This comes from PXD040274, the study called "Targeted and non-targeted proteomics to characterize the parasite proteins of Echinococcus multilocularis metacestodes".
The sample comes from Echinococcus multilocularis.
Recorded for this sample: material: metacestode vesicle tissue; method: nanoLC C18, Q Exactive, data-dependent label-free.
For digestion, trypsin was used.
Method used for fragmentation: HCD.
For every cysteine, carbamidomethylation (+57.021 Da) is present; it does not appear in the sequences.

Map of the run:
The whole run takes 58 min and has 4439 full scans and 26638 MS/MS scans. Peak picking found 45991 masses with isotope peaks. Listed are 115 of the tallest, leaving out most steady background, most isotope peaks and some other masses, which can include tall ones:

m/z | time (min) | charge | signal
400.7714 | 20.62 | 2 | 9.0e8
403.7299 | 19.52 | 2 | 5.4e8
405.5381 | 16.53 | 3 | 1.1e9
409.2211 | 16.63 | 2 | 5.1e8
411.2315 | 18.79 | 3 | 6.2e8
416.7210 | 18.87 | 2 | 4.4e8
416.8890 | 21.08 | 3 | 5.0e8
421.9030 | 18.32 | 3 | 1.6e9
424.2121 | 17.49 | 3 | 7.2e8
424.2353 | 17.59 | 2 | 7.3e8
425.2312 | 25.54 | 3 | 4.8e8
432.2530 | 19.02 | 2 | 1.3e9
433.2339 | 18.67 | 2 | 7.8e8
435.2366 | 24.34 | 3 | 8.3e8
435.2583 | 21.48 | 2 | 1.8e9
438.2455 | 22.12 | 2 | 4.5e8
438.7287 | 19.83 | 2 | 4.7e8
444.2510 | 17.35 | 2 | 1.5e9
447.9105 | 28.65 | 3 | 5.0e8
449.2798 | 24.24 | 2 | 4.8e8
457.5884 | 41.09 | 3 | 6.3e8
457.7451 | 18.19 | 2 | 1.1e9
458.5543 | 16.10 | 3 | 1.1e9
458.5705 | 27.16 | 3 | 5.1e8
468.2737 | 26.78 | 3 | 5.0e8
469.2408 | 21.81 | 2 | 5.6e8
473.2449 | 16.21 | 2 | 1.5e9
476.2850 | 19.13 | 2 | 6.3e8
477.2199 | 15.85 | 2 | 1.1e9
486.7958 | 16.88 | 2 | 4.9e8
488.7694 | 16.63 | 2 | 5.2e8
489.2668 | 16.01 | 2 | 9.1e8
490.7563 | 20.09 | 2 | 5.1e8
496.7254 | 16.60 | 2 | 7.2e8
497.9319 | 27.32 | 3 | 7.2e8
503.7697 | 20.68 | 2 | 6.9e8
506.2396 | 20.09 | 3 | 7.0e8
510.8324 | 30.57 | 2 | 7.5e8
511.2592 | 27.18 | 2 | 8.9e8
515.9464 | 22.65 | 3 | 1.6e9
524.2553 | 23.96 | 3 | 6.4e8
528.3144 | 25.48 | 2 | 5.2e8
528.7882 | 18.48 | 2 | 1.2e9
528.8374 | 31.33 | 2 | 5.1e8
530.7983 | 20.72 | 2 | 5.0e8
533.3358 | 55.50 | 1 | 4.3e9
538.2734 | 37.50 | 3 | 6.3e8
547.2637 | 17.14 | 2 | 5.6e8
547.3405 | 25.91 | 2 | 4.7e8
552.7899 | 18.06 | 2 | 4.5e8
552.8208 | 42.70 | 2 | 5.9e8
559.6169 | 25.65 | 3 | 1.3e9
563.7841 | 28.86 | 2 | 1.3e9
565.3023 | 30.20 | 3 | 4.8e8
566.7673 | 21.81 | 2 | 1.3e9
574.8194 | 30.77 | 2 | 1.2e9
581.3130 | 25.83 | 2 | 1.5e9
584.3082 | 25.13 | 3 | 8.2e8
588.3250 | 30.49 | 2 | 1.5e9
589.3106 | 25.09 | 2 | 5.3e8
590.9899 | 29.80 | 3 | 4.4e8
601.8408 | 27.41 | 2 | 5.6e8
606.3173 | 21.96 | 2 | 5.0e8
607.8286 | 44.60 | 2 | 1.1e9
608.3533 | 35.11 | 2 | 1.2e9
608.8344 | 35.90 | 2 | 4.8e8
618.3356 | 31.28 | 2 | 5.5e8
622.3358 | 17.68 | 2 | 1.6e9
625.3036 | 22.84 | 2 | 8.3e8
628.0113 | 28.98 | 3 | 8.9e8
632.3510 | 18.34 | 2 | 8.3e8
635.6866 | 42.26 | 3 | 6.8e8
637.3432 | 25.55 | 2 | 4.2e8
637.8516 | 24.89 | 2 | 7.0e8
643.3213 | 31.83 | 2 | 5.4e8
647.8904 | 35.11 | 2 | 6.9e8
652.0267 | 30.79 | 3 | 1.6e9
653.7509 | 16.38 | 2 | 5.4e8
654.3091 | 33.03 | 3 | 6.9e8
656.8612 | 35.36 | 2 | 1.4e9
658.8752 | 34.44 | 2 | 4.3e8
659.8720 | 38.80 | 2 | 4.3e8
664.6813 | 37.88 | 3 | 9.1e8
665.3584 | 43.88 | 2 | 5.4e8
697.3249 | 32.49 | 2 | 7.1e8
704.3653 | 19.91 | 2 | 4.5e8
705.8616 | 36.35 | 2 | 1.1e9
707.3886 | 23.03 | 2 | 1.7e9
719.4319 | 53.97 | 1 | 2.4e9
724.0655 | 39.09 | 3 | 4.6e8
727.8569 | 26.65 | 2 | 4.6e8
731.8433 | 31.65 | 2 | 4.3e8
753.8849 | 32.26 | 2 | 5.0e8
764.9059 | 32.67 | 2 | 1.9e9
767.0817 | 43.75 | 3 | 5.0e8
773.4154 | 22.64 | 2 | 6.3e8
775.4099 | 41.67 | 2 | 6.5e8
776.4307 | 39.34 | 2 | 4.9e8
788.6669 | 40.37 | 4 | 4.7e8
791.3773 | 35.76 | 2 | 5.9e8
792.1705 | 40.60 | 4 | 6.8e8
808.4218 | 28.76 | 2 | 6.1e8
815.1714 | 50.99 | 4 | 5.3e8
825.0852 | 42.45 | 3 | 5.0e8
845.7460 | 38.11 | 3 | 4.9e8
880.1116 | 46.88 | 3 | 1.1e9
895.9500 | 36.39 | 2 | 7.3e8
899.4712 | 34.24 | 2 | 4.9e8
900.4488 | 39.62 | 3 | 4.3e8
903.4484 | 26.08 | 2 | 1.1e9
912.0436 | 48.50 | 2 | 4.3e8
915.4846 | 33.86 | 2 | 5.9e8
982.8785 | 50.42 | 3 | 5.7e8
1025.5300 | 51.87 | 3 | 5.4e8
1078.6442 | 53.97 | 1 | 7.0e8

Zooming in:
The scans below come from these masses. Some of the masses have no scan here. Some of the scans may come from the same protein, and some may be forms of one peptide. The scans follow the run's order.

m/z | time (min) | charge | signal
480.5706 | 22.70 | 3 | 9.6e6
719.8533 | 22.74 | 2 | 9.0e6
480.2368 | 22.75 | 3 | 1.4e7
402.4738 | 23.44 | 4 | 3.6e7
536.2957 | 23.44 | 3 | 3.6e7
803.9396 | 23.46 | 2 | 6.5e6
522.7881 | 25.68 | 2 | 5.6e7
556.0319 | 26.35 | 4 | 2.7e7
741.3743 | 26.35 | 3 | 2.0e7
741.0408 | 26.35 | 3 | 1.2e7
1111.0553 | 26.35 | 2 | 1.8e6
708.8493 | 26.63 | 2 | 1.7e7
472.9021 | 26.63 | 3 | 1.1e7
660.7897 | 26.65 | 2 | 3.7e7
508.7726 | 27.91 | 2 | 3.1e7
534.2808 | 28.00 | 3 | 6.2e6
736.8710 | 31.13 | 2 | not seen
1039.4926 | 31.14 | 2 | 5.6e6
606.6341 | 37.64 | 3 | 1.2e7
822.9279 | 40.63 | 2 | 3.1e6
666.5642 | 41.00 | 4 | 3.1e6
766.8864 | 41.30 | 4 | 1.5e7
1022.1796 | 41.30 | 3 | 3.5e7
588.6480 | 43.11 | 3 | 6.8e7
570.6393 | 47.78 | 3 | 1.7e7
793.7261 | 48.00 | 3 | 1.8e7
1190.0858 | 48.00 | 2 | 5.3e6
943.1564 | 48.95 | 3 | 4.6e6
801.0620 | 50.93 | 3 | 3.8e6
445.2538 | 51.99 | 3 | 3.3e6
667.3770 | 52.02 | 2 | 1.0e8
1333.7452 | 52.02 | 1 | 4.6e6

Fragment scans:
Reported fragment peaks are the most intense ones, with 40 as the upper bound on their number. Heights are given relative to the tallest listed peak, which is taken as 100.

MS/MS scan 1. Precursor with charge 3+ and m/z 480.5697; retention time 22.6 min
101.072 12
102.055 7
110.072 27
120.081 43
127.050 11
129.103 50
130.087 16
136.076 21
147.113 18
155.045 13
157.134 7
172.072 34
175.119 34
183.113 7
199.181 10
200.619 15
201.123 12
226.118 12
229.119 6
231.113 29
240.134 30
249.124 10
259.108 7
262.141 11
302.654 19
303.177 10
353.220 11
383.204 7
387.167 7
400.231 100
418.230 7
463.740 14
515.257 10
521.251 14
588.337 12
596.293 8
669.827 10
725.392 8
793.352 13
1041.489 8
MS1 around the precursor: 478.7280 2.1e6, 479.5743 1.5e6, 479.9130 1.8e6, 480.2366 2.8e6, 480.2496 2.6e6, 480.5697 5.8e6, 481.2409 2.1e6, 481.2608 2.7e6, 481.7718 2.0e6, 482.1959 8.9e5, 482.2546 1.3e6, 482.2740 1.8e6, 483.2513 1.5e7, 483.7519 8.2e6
Labelled peaks: {"y3": 400.231, "imm. F": 120.081, "y1": 175.119, "imm. Y": 136.076, "y3++": 200.619, "b6-H2O": 793.352, "DL-CO internal": 201.123, "imm. Q": 101.072, "PQ internal": 226.118, "a2": 249.124, "y4": 515.257, "y2": 303.177, "b2-H2O": 259.108, "y3-NH3": 383.204, "b3-H2O": 387.167, "a1": 102.055, "DL internal": 229.119}
Candidate: EFQKYDLDPQR as its M+1 isotope (confidence 85%)

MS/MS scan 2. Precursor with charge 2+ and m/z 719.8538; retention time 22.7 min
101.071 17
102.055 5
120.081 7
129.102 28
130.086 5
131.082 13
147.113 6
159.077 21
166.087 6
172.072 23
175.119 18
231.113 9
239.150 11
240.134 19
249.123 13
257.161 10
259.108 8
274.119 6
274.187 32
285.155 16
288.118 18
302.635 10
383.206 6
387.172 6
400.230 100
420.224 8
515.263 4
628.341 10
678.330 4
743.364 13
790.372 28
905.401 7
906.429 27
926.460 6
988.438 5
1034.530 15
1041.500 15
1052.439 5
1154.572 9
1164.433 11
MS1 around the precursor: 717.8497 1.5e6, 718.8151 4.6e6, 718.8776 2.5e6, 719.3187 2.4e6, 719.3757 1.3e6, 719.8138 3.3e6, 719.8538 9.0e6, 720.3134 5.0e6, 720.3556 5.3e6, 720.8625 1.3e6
Labelled peaks: {"y3": 400.230, "y7": 906.429, "y1": 175.119, "imm. Q": 101.071, "y8": 1034.530, "y6": 743.364, "a2": 249.123, "y5": 628.341, "QK internal": 257.161, "b2-H2O": 259.108, "imm. F": 120.081, "b3-H2O": 387.172, "y3-NH3": 383.206, "a1": 102.055, "y4": 515.263, "b5-H2O": 678.330}
Candidate: EFQKYDLDPQR (confidence 99%)
Probable co-eluting peptide: SAEVM(ox)DPSADWSK (2+, m/z 719.81): y1 147.113, b2 159.077, b3 288.118, y3 420.224, y7 790.372, y8 905.401, y9 1052.439

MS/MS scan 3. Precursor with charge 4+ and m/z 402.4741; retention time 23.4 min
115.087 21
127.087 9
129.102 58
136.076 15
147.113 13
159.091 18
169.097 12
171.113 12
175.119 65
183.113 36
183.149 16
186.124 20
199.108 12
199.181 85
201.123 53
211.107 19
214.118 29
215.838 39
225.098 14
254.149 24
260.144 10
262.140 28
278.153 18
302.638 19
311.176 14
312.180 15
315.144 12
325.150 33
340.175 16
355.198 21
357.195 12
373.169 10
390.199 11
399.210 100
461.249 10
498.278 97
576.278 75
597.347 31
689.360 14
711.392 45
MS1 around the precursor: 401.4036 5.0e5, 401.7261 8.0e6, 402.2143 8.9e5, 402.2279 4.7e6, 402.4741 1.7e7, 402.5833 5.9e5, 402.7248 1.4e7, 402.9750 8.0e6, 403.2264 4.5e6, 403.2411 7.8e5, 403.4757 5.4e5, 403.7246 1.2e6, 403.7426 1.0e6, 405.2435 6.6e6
Labelled peaks: {"y3": 399.210, "y4": 498.278, "y1": 175.119, "y6": 711.392, "y5": 597.347, "b5++": 278.153, "b3-NH3": 340.175, "y2": 312.180, "b3": 357.195, "b2": 260.144, "y8-H2O++": 461.249}
Candidate: MKPTPIEVNVVSHR (confidence 99%)

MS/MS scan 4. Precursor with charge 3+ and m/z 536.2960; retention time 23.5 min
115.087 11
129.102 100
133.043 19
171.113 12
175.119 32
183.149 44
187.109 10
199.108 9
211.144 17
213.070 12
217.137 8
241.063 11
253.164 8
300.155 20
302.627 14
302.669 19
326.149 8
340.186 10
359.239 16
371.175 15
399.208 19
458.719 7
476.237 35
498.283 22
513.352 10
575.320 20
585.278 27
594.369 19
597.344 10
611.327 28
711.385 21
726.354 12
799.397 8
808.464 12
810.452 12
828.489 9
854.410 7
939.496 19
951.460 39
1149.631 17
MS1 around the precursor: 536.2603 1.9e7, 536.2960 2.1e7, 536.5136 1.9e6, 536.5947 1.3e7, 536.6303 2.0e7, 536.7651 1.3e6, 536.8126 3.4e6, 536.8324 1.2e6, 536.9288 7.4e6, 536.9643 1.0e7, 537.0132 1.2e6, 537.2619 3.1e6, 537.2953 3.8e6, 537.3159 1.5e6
Same neutral mass as scan 3, at another charge and at about the same time. Shared peaks include that scan's y1, y3, y5 and y6.
Labelled peaks: {"y1": 175.119, "y6": 711.385, "y10++": 575.320, "y3": 399.208, "y8": 939.496, "y10": 1149.631, "y7": 810.452, "PIE internal": 340.186, "y5": 597.344}
Candidate: MKPTPIEVNVVSHR (confidence 99%)
Probable co-eluting peptide: CPIADVPQDHDALR (3+, m/z 536.26): y3 359.239, b3 371.175, y5 611.327, y6 726.354, y7 854.410, y8 951.460

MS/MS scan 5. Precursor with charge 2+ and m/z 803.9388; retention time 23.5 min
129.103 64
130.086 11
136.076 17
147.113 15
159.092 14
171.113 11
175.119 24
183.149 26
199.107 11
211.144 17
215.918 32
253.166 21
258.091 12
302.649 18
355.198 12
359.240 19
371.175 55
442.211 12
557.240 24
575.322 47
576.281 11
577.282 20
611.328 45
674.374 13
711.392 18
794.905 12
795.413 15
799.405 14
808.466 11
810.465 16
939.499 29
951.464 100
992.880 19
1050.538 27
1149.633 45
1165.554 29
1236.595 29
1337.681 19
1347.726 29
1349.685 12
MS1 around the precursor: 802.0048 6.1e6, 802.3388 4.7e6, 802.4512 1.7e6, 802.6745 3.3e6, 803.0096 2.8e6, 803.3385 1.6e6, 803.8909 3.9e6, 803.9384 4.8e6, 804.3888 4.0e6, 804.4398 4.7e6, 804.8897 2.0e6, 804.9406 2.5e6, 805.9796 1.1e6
The same neutral mass as scan 4, in a different charge state and at about the same time. Shared peaks include scan 4's y1, y6, y7, y8, y10 and y10++.
Labelled peaks: {"y10++": 575.322, "y10": 1149.633, "y12": 1347.726, "y8": 939.499, "y1": 175.119, "y6": 711.392, "y7": 810.465, "prec-NH3++": 795.413, "y12++": 674.374}
Candidate: MKPTPIEVNVVSHR (confidence 90%)
Probable co-eluting peptide: CPIADVPQDHDALR (2+, m/z 803.89): b2 258.091, y3 359.240, b3 371.175, b4 442.211, b5 557.240, y5 611.328, y8 951.464, y9 1050.538, y10 1165.554, y11 1236.595, y12 1349.685

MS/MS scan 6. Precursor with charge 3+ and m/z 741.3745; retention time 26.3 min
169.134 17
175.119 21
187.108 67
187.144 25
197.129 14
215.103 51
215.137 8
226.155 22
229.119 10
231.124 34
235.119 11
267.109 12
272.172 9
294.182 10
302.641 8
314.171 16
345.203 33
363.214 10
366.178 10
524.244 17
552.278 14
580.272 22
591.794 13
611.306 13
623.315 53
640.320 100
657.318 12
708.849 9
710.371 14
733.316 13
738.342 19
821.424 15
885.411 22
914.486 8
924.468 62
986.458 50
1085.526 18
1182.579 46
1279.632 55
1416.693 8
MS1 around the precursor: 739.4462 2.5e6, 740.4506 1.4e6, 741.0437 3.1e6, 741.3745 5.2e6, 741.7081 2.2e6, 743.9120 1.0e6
Labelled peaks: {"y11++": 640.320, "a2": 187.108, "b8-H2O": 924.468, "y11": 1279.632, "y5": 623.315, "b2": 215.103, "y8": 986.458, "y10": 1182.579, "b5": 580.272, "y7": 885.411, "PK internal": 226.155, "y1": 175.119, "y6": 738.342, "y9": 1085.526, "y4": 524.244, "PV-CO internal": 169.134, "b3": 314.171, "y14++": 821.424, "a5": 552.278, "PV internal": 197.129, "y10++": 591.794, "EH internal": 267.109, "HP internal": 235.119, "VEH internal": 366.178, "VE internal": 229.119, "HPK internal": 363.214, "PPV internal": 294.182, "y12++": 708.849, "y12": 1416.693}
Candidate: DVVEHPKHPPVTFDVGYER as its M+1 isotope (confidence 99%)

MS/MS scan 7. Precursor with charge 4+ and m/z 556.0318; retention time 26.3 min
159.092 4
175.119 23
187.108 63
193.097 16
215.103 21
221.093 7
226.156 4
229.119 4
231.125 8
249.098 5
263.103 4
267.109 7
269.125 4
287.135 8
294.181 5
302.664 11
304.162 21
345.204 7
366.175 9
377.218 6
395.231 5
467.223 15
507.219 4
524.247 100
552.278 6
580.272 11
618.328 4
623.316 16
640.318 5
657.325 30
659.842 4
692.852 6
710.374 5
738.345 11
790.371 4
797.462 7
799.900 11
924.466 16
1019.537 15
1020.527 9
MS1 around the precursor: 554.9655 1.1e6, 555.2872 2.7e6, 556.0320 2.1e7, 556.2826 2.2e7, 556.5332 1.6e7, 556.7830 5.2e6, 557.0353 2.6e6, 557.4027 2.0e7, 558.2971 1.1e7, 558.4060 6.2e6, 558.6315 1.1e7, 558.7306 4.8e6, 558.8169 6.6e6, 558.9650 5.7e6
Labelled peaks: {"y4": 524.247, "a2": 187.108, "PPVTFD internal": 657.325, "y1": 175.119, "y2": 304.162, "b2": 215.103, "GY-CO internal": 193.097, "b8-H2O": 924.466, "y5": 623.316, "y3": 467.223, "y6": 738.345, "b5": 580.272, "b14++": 799.900, "VEH internal": 366.175, "y2-NH3": 287.135, "EH internal": 267.109, "GY internal": 221.093, "a5": 552.278, "EH-H2O internal": 249.098, "y11++": 640.318, "PPV internal": 294.181, "PPVT internal": 395.231, "y4-NH3": 507.219, "PK internal": 226.156, "b12-H2O++": 659.842, "b11++": 618.328, "VE internal": 229.119, "FD internal": 263.103}
Candidate: DVVEHPKHPPVTFDVGYER (confidence 99%)

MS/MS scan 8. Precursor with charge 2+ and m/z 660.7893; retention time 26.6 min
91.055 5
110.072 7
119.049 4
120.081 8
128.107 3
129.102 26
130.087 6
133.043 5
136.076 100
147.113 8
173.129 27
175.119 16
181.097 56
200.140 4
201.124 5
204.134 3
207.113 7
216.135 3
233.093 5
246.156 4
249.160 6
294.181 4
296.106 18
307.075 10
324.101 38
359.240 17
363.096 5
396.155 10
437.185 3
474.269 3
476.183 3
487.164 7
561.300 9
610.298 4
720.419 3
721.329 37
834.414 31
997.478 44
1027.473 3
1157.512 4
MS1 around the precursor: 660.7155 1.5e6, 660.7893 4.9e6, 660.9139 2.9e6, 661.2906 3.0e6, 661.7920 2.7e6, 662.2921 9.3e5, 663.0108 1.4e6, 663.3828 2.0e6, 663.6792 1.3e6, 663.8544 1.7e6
Labelled peaks: {"imm. Y": 136.076, "y8": 997.478, "b2": 324.101, "y6": 721.329, "y7": 834.414, "a2": 296.106, "y3": 359.240, "y1": 175.119, "y5": 561.300, "b3": 487.164, "imm. C(cam)": 133.043, "CSD internal": 363.096, "y2": 246.156, "y9": 1157.512, "ICSD internal": 476.183, "CYI internal": 437.185, "y4": 474.269}
Candidate: YCYICSDIAR (confidence 99%)

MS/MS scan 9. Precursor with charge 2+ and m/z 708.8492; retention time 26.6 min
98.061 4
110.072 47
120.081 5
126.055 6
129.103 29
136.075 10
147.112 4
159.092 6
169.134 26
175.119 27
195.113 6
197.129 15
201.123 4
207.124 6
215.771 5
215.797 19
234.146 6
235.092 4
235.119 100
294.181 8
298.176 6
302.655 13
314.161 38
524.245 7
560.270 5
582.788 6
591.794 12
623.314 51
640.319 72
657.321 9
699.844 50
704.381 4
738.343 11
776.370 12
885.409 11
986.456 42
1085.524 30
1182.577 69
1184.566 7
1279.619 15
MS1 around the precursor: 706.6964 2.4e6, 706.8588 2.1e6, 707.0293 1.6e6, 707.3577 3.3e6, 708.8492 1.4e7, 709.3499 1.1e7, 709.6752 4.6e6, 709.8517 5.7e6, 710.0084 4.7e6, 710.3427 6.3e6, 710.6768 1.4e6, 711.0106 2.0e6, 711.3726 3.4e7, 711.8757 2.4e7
Compared with scan 7, this peptide measures about 804.41 Da lighter. Recurring here: scan 7's y1, y4, y5, y6 and y11++.
Labelled peaks: {"b2": 235.119, "y11++": 640.319, "y10": 1182.577, "y5": 623.314, "prec-H2O++": 699.844, "imm. H": 110.072, "y8": 986.456, "b3-H2O": 314.161, "y9": 1085.524, "y1": 175.119, "PV-CO internal": 169.134, "PV internal": 197.129, "y11": 1279.619, "y10++": 591.794, "b7-H2O": 776.370, "y7": 885.409, "y6": 738.343, "imm. Y": 136.075, "PPVTFD internal": 657.321, "PPV internal": 294.181, "y4": 524.245, "PP internal": 195.113, "PVT internal": 298.176, "a2": 207.124, "y10-H2O++": 582.788, "imm. F": 120.081, "PVTFD internal": 560.270, "VT internal": 201.123}
Candidate: HPPVTFDVGYER (confidence 99%)

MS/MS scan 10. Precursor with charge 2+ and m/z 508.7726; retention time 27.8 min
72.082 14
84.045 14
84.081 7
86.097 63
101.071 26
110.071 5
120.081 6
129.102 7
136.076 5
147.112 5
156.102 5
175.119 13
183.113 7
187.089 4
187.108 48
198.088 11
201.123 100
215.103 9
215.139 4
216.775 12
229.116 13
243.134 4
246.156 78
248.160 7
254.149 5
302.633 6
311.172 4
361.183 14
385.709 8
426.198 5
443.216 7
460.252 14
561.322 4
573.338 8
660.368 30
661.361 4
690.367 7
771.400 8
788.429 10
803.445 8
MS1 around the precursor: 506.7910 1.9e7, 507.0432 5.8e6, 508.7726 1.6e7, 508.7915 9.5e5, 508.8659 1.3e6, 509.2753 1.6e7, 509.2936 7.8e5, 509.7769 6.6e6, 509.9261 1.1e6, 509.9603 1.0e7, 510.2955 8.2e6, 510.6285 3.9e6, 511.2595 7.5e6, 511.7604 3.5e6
Labelled peaks: {"a2": 201.123, "y2": 246.156, "imm. L/I": 86.097, "VD-CO internal": 187.108, "y6": 660.368, "imm. Q": 101.071, "y4": 460.252, "imm. Q-NH3": 84.045, "imm. V": 72.082, "y3": 361.183, "b2": 229.116, "y1": 175.119, "y7": 788.429, "VD internal": 215.103, "y7-H2O++": 385.709, "b7": 771.400, "y5": 573.338, "b4-H2O": 426.198}
Candidate: DIQSIVDAR (confidence 99%)

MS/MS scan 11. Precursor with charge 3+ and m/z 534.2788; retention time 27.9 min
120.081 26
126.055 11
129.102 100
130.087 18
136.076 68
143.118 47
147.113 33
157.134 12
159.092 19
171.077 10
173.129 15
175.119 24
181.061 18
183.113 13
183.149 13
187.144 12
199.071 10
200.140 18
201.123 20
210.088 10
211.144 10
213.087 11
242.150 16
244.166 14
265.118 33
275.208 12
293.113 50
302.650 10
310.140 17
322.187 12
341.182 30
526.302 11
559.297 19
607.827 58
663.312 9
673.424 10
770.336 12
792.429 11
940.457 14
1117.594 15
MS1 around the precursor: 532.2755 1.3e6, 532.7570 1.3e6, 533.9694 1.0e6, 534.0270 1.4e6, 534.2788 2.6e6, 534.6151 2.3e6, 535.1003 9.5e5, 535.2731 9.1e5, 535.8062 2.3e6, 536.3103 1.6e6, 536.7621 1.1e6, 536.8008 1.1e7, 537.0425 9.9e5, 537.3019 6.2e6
Labelled peaks: {"y1-H2O": 129.102, "y11++": 607.827, "y1": 147.113, "y10++": 559.297, "y1-NH3": 130.087, "PPD internal": 310.140, "y10": 1117.594, "y2": 275.208, "y7": 792.429, "b2-H2O": 199.071}
Candidate: ESGIPPDLSMEVAKK (confidence 90%)

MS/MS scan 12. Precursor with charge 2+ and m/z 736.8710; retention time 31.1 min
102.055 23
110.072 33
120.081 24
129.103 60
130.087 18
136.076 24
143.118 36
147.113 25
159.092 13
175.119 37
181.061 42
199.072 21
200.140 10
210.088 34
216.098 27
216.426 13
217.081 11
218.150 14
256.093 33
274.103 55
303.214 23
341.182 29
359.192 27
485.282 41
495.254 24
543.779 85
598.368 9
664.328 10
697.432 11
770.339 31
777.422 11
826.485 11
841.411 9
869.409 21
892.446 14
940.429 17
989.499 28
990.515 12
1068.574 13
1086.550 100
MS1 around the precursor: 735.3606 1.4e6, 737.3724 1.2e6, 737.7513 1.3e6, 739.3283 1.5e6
Relative to scan 11, this peptide measures about 128.09 Da lighter. The peaks in common include that scan's y1. Shifted by that mass, divided by the ion's charge: that scan's y7 to 664.328 (y6 here), y10 to 989.499 (y9 here), y10++ to 495.254 (y9++ here), y11++ to 543.779 (y10++ here).
Labelled peaks: {"y10": 1086.550, "y10++": 543.779, "y1-H2O": 129.103, "b3": 274.103, "b3-H2O": 256.093, "y9": 989.499, "y1": 147.113, "y9++": 495.254, "a1": 102.055, "b2-H2O": 199.072, "y1-NH3": 130.087, "y2": 218.150, "y8": 892.446, "b2": 217.081, "y7": 777.422, "y2-H2O": 200.140, "y6": 664.328}
Candidate: ESGIPPDLSMEVAK (confidence 99%)

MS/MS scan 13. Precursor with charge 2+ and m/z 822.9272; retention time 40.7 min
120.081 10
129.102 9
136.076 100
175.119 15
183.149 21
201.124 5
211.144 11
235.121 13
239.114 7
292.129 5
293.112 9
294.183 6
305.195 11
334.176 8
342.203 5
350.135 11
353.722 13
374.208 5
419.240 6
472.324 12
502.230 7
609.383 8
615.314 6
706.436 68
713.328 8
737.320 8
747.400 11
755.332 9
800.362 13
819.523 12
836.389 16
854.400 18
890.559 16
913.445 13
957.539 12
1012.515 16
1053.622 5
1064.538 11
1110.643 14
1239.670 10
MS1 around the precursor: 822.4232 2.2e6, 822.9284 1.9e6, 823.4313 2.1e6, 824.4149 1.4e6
Labelled peaks: {"imm. Y": 136.076, "y10": 1012.515, "y9": 913.445, "y8": 800.362, "imm. F": 120.081, "y1-H2O": 129.102, "y7": 713.328, "b3": 334.176, "b5-NH3": 502.230, "b6-NH3": 615.314, "y2": 294.183}
Candidate: GLYANIVLSGGSSMFK as its M+1 isotope (confidence 90%)

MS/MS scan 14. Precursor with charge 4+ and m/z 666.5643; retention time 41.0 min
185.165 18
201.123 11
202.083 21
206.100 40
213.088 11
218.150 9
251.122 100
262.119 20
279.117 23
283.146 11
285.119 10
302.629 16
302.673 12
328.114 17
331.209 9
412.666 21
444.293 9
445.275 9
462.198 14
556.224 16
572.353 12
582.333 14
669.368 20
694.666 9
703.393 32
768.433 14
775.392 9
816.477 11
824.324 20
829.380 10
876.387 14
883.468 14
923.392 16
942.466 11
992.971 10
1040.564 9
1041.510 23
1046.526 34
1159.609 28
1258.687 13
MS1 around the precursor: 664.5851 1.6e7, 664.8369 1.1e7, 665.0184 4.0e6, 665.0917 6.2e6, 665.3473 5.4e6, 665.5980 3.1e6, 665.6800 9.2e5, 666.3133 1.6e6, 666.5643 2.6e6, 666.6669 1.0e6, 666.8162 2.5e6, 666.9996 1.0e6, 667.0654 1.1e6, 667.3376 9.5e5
Labelled peaks: {"a2": 251.122, "y9": 1046.526, "y10": 1159.609, "b2": 279.117, "y18++": 1041.510, "NS internal": 202.083, "y6": 669.368, "FN internal": 262.119, "PDD internal": 328.114, "PDDLD internal": 556.224, "y8": 883.468, "y5": 582.333, "y7": 768.433, "y11": 1258.687, "y2-NH3": 201.123, "PD internal": 213.088, "y17++": 992.971, "y2": 218.150, "y4": 445.275, "y18+++": 694.666}
Candidate: MFNSTPDDLDMHVIYDVSHNIAK as its M+1 isotope (confidence 98%)

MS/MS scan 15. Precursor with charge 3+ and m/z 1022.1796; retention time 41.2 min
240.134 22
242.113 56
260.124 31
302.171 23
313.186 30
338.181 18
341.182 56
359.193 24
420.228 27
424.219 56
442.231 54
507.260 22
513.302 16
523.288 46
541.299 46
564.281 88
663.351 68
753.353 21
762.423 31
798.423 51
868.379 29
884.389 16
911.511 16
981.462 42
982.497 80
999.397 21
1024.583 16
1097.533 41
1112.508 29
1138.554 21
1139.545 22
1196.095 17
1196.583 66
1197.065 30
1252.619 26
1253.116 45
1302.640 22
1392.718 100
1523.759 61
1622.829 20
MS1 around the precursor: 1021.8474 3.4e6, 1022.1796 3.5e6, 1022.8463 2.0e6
Labelled peaks: {"y13": 1392.718, "y5": 564.281, "y9": 982.497, "y6": 663.351, "y14": 1523.759, "b4-H2O": 341.182, "TGT-H2O internal": 242.113, "b5-H2O": 442.231, "b6-H2O": 541.299, "y24++ iso1": 1253.116, "y10": 1097.533, "TGT internal": 260.124, "y7": 762.423, "y3": 420.228, "y24++": 1252.619, "b4": 359.193, "b3": 302.171, "y4": 507.260, "y22++": 1138.554, "y15": 1622.829, "VTH internal": 338.181}
Candidate: SLTGTVIDSGDGVTHVMPVVDGYVVGSCIK as its M+2 isotope (confidence 99%)

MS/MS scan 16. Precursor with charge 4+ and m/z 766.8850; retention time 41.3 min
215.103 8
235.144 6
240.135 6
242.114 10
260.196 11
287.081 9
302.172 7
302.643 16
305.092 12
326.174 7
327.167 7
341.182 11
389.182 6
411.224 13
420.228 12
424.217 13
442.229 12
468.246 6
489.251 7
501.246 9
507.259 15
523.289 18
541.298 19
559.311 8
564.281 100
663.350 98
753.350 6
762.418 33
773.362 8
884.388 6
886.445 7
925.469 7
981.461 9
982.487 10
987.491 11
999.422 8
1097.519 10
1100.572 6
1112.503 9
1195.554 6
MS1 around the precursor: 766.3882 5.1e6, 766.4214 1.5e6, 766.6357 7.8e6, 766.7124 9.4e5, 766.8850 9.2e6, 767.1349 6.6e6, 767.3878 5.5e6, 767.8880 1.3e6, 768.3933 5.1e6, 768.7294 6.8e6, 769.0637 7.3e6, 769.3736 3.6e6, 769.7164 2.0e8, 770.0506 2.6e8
Labelled peaks: {"y5": 564.281, "y6": 663.350, "y7": 762.418, "b6-H2O": 541.298, "y4": 507.259, "PVVD internal": 411.224, "GSC internal": 305.092, "y3": 420.228, "b5-H2O": 442.229, "y2": 260.196, "b4-H2O": 341.182, "y10": 1097.519, "GSC-H2O internal": 287.081, "b6": 559.311, "VD internal": 215.103, "b3": 302.172, "y4-H2O": 489.251, "PVVDG internal": 468.246}
Candidate: SLTGTVIDSGDGVTHVMPVVDGYVVGSCIK as its M+2 isotope (confidence 90%)

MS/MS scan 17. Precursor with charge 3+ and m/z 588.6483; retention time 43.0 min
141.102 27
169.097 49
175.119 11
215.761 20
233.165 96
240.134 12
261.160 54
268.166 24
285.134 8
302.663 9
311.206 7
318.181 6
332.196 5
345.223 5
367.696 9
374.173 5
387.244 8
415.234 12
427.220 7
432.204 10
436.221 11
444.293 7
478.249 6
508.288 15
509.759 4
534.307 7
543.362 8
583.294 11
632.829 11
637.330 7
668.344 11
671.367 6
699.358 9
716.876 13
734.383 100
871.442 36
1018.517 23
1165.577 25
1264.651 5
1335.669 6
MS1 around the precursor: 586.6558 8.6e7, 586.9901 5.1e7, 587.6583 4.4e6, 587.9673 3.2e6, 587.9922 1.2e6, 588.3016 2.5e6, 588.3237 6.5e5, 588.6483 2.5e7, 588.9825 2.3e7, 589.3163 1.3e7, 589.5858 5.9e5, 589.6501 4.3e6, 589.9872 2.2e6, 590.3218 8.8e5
Labelled peaks: {"y6": 734.383, "a2": 233.165, "b2": 261.160, "AP internal": 169.097, "y7": 871.442, "AP-CO internal": 141.102, "y9": 1165.577, "PAV internal": 268.166, "y8": 1018.517, "y4": 508.288, "y12++": 716.876, "APA internal": 240.134, "PAVF internal": 415.234, "y11++": 668.344, "y9++": 583.294, "y10++": 632.829, "y1": 175.119, "y7++": 436.221, "FFH internal": 432.204, "PAVFFH internal": 699.358, "y6++": 367.696, "FH internal": 285.134, "y5": 637.330, "y7-H2O++": 427.220, "y12+++": 478.249, "AVF internal": 318.181, "y10": 1264.651, "b3": 332.196, "PEF internal": 374.173, "y8++": 509.759}
Candidate: FLAPAVFFHPEFVSR (confidence 99%)

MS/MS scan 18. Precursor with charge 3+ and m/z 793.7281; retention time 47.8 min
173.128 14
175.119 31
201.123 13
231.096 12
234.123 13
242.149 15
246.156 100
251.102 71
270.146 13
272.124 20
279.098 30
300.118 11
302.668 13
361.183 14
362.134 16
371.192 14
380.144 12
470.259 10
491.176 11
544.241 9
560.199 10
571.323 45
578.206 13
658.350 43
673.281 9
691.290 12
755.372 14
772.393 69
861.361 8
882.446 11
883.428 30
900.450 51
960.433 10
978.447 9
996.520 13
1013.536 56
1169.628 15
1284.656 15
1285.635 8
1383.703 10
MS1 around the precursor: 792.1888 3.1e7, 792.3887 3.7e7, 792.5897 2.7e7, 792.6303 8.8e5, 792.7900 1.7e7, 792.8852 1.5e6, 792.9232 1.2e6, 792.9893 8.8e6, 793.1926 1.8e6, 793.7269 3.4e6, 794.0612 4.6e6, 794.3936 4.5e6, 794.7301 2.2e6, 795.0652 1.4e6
Labelled peaks: {"y2": 246.156, "a2": 251.102, "y7": 772.393, "y9": 1013.536, "y8": 900.450, "y5": 571.323, "y6": 658.350, "y1": 175.119, "y8-NH3": 883.428, "b2": 279.098, "VDG internal": 272.124, "b3-H2O": 362.134, "y11": 1169.628, "y12": 1284.656, "IQ internal": 242.149, "y3": 361.183, "VVDG internal": 371.192, "y7-NH3": 755.372, "SI-CO internal": 173.128, "b5-H2O": 578.206, "y9-NH3": 996.520, "SI internal": 201.123, "TE internal": 231.096, "b6-H2O": 691.290, "b3": 380.144, "b4-H2O": 491.176, "y8-H2O": 882.446, "b9-H2O": 978.447}
Candidate: DYTESISTVVDGVIQNSPIDAR (confidence 99%)

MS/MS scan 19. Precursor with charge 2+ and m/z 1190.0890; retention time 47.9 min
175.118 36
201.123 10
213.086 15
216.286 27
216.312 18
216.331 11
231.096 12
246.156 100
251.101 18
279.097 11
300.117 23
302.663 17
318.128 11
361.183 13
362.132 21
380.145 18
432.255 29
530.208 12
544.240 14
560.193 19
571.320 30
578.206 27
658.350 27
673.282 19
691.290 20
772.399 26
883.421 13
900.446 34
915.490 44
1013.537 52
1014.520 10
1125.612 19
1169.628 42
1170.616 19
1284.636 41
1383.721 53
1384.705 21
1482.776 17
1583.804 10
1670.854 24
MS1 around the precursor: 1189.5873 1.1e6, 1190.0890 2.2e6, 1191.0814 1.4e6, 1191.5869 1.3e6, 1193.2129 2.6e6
Same neutral mass as scan 18, in a different charge state and at about the same time. The peaks in common include scan 18's y2, y3, y5, y6, y7, y8, y9 and y11.
Labelled peaks: {"y2": 246.156, "y13": 1383.721, "y9": 1013.537, "y11": 1169.628, "y1": 175.118, "y8": 900.446, "y5": 571.320, "y6": 658.350, "b5-H2O": 578.206, "y7": 772.399, "y16": 1670.854, "TES-H2O internal": 300.117, "b3-H2O": 362.132, "b6-H2O": 691.290, "b3": 380.145, "a2": 251.101, "y14": 1482.776, "TE-H2O internal": 213.086, "y8-NH3": 883.421, "y3": 361.183, "TE internal": 231.096, "TES internal": 318.128, "b2": 279.097, "SI internal": 201.123}
Candidate: DYTESISTVVDGVIQNSPIDAR (confidence 99%)

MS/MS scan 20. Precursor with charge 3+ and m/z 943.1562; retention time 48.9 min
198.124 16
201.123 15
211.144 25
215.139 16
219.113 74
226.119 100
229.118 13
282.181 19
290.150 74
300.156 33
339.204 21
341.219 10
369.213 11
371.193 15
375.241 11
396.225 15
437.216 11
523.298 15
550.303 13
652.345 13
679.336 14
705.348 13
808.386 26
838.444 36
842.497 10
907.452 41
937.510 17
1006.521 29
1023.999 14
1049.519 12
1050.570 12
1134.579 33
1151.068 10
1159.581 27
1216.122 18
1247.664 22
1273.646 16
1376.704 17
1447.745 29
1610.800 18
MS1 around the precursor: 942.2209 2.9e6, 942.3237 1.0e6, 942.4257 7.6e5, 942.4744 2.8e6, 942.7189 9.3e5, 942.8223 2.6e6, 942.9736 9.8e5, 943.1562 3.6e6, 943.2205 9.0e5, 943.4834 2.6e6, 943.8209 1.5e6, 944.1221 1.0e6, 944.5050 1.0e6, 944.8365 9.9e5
Labelled peaks: {"PQ internal": 226.119, "y2": 290.150, "y3++": 219.113, "y7": 907.452, "y9": 1134.579, "y12": 1447.745, "y8": 1006.521, "y21++": 1159.581, "y6": 808.386, "LP internal": 211.144, "y10": 1247.664, "LPQ internal": 339.204, "y22++": 1216.122, "y13": 1610.800, "y11": 1376.704, "TL internal": 215.139, "PQ-CO internal": 198.124, "VE-CO internal": 201.123, "EIQ internal": 371.193, "b4": 396.225, "y18++": 1023.999, "y5": 679.336, "VE internal": 229.118, "y4": 550.303, "y3": 437.216, "y21-NH3++": 1151.068, "IQV internal": 341.219}
Candidate: GLPQLGTLGAGNHYAEIQVVEEIFDR as its M+1 isotope (confidence 99%)

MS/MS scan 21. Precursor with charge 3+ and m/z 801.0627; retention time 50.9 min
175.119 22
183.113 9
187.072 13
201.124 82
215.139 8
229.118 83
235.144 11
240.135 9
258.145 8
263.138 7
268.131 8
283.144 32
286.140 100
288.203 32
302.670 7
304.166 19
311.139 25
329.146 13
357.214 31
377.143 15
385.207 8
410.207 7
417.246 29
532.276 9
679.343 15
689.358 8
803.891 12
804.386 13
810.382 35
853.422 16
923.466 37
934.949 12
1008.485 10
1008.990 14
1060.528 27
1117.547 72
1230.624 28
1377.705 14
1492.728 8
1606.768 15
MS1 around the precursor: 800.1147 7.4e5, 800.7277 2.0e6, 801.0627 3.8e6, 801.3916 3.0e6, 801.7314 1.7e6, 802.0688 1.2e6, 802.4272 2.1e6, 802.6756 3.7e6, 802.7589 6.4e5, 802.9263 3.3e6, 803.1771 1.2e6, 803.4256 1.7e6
Labelled peaks: {"b3": 286.140, "b2": 229.118, "a2": 201.124, "y9": 1117.547, "y7": 923.466, "y6": 810.382, "y2": 288.203, "FY-CO internal": 283.144, "a4": 357.214, "y3": 417.246, "y10": 1230.624, "y8": 1060.528, "FY internal": 311.139, "y1": 175.119, "GVF internal": 304.166, "y14++": 853.422, "y13": 1606.768, "y5": 679.343, "NDF internal": 377.143, "y11": 1377.705, "y16++ iso1": 1008.990, "EG internal": 187.072, "y13++ iso1": 804.386, "VND internal": 329.146, "y13++": 803.891, "b16++": 934.949, "YV-CO internal": 235.144, "y16++": 1008.485, "b5": 532.276, "b4": 385.207, "y11++": 689.358, "a3": 258.145, "y12": 1492.728, "b3-H2O": 268.131, "YV internal": 263.138, "VFY internal": 410.207}
Candidate: VEGVFYVNDFLGHLMFDELR as its M+1 isotope (confidence 99%)

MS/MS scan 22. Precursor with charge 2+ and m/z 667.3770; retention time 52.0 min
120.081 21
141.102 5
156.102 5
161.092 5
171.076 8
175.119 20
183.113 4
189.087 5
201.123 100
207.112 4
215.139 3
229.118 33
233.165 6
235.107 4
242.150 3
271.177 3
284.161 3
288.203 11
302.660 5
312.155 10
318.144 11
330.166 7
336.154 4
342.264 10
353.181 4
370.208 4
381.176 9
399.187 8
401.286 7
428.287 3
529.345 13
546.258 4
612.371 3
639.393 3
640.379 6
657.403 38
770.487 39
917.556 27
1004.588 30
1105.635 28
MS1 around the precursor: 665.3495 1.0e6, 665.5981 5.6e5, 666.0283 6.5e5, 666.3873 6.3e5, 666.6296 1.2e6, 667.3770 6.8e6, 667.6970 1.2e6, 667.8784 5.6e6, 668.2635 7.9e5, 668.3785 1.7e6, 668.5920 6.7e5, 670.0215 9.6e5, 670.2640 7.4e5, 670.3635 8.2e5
Labelled peaks: {"a2": 201.123, "y6": 770.487, "y5": 657.403, "b2": 229.118, "y8": 1004.588, "y9": 1105.635, "y7": 917.556, "imm. F": 120.081, "y1": 175.119, "y4": 529.345, "y2": 288.203, "TSF-H2O internal": 318.144, "b3-H2O": 312.155, "b4-H2O": 399.187, "TS-H2O internal": 171.076, "y3": 401.286, "b3": 330.166, "y5-NH3": 640.379, "TS-CO internal": 161.092, "TS internal": 189.087, "SF-CO internal": 207.112, "IQQ internal": 370.208, "b5-H2O": 546.258, "TSF internal": 336.154, "SF internal": 235.107, "IQ internal": 242.150, "IT internal": 215.139, "y2-NH3": 271.177}
Candidate: DITSFIQQLLR (confidence 99%)

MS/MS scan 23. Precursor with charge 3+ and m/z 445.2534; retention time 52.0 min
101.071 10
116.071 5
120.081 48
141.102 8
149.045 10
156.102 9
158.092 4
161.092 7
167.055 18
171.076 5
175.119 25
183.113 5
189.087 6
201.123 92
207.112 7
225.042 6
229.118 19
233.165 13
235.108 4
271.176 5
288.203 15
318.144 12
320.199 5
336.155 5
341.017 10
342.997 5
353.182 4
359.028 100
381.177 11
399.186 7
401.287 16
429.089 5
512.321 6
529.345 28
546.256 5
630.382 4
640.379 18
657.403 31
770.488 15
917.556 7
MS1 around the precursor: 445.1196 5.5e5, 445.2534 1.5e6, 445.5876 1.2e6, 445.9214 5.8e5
The same neutral mass as scan 22, at another charge and at about the same time. Recurring here: scan 22's b2, y1, y2, y3, y4, y5, y6 and y7.
Labelled peaks: {"a2": 201.123, "imm. F": 120.081, "y5": 657.403, "y4": 529.345, "y1": 175.119, "b2": 229.118, "y5-NH3": 640.379, "y3": 401.287, "y6": 770.488, "y2": 288.203, "TSF-H2O internal": 318.144, "imm. Q": 101.071, "b4-H2O": 399.186, "SF-CO internal": 207.112, "y7": 917.556, "TS-CO internal": 161.092, "TS internal": 189.087, "y4-NH3": 512.321, "b5-H2O": 546.256, "TSF internal": 336.155, "y2-NH3": 271.176, "TS-H2O internal": 171.076, "y1-NH3": 158.092, "SF internal": 235.108}
Candidate: DITSFIQQLLR (confidence 99%)

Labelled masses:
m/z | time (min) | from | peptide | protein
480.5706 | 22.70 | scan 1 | EFQKYDLDPQR as its M+1 isotope | Actin protein 3B (A0A068XZE9)
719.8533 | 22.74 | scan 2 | EFQKYDLDPQR | Actin protein 3B (A0A068XZE9)
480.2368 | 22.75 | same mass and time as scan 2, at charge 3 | EFQKYDLDPQR | Actin protein 3B (A0A068XZE9)
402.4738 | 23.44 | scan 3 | MKPTPIEVNVVSHR | Actin protein 3B (A0A068XZE9)
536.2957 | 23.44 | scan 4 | MKPTPIEVNVVSHR | Actin protein 3B (A0A068XZE9)
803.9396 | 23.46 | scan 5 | MKPTPIEVNVVSHR | Actin protein 3B (A0A068XZE9)
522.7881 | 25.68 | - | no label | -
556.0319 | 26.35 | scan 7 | DVVEHPKHPPVTFDVGYER | Actin protein 3B (A0A068XZE9)
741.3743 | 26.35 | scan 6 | DVVEHPKHPPVTFDVGYER as its M+1 isotope | Actin protein 3B (A0A068XZE9)
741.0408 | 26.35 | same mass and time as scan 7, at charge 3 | DVVEHPKHPPVTFDVGYER | Actin protein 3B (A0A068XZE9)
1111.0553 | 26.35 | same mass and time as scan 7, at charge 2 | DVVEHPKHPPVTFDVGYER | Actin protein 3B (A0A068XZE9)
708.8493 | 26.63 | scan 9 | HPPVTFDVGYER | Actin protein 3B (A0A068XZE9)
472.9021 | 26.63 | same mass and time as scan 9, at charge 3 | HPPVTFDVGYER | Actin protein 3B (A0A068XZE9)
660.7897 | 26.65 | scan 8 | YCYICSDIAR | Actin protein 3B (A0A068XZE9)
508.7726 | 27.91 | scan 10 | DIQSIVDAR | Actin protein 3B (A0A068XZE9)
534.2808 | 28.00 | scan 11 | ESGIPPDLSMEVAKK | Actin protein 3B (A0A068XZE9)
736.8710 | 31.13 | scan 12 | ESGIPPDLSMEVAK | Actin protein 3B (A0A068XZE9)
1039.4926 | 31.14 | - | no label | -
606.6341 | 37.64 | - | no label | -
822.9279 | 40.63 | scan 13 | GLYANIVLSGGSSMFK as its M+1 isotope | Actin protein 3B (A0A068XZE9)
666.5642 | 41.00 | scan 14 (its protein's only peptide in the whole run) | MFNSTPDDLDMHVIYDVSHNIAK as its M+1 isotope | RNA-splicing ligase RtcB homolog (A0A068YG30) (rests on one peptide)
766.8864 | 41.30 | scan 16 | SLTGTVIDSGDGVTHVMPVVDGYVVGSCIK as its M+2 isotope | Actin protein 3B (A0A068XZE9)
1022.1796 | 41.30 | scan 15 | SLTGTVIDSGDGVTHVMPVVDGYVVGSCIK as its M+2 isotope | Actin protein 3B (A0A068XZE9)
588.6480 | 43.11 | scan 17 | FLAPAVFFHPEFVSR | Actin protein 3B (A0A068XZE9)
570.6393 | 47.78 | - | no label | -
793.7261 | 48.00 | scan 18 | DYTESISTVVDGVIQNSPIDAR | Actin protein 3B (A0A068XZE9)
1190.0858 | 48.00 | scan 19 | DYTESISTVVDGVIQNSPIDAR | Actin protein 3B (A0A068XZE9)
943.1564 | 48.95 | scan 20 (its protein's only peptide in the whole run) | GLPQLGTLGAGNHYAEIQVVEEIFDR as its M+1 isotope | RNA-splicing ligase RtcB homolog (A0A068YG30) (rests on one peptide)
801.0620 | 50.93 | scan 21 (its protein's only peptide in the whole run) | VEGVFYVNDFLGHLMFDELR as its M+1 isotope | RNA-splicing ligase RtcB homolog (A0A068YG30) (rests on one peptide)
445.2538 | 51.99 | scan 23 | DITSFIQQLLR | Actin protein 3B (A0A068XZE9)
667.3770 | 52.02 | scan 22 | DITSFIQQLLR | Actin protein 3B (A0A068XZE9)
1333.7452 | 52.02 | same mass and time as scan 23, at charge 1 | DITSFIQQLLR | Actin protein 3B (A0A068XZE9)

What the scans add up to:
- Scans 1, 2, 3, 4, 5, 6, 7, 8, 9, 10, 11, 12, 13, 15, 16, 17, 18, 19, 22 and 23: 13 peptides of Actin protein 3B (EmuJ_000292600, A0A068XZE9). These scans cover residues 165-194, 202-212, 215-229, 234-254, 260-315, 317-332, 341-349 and 361-374 of its 454 residues.
- Scans 14, 20 and 21: 3 peptides of RNA-splicing ligase RtcB homolog (EmuJ_001000200, A0A068YG30). These scans cover residues 32-51, 215-240 and 335-357 of its 505 residues.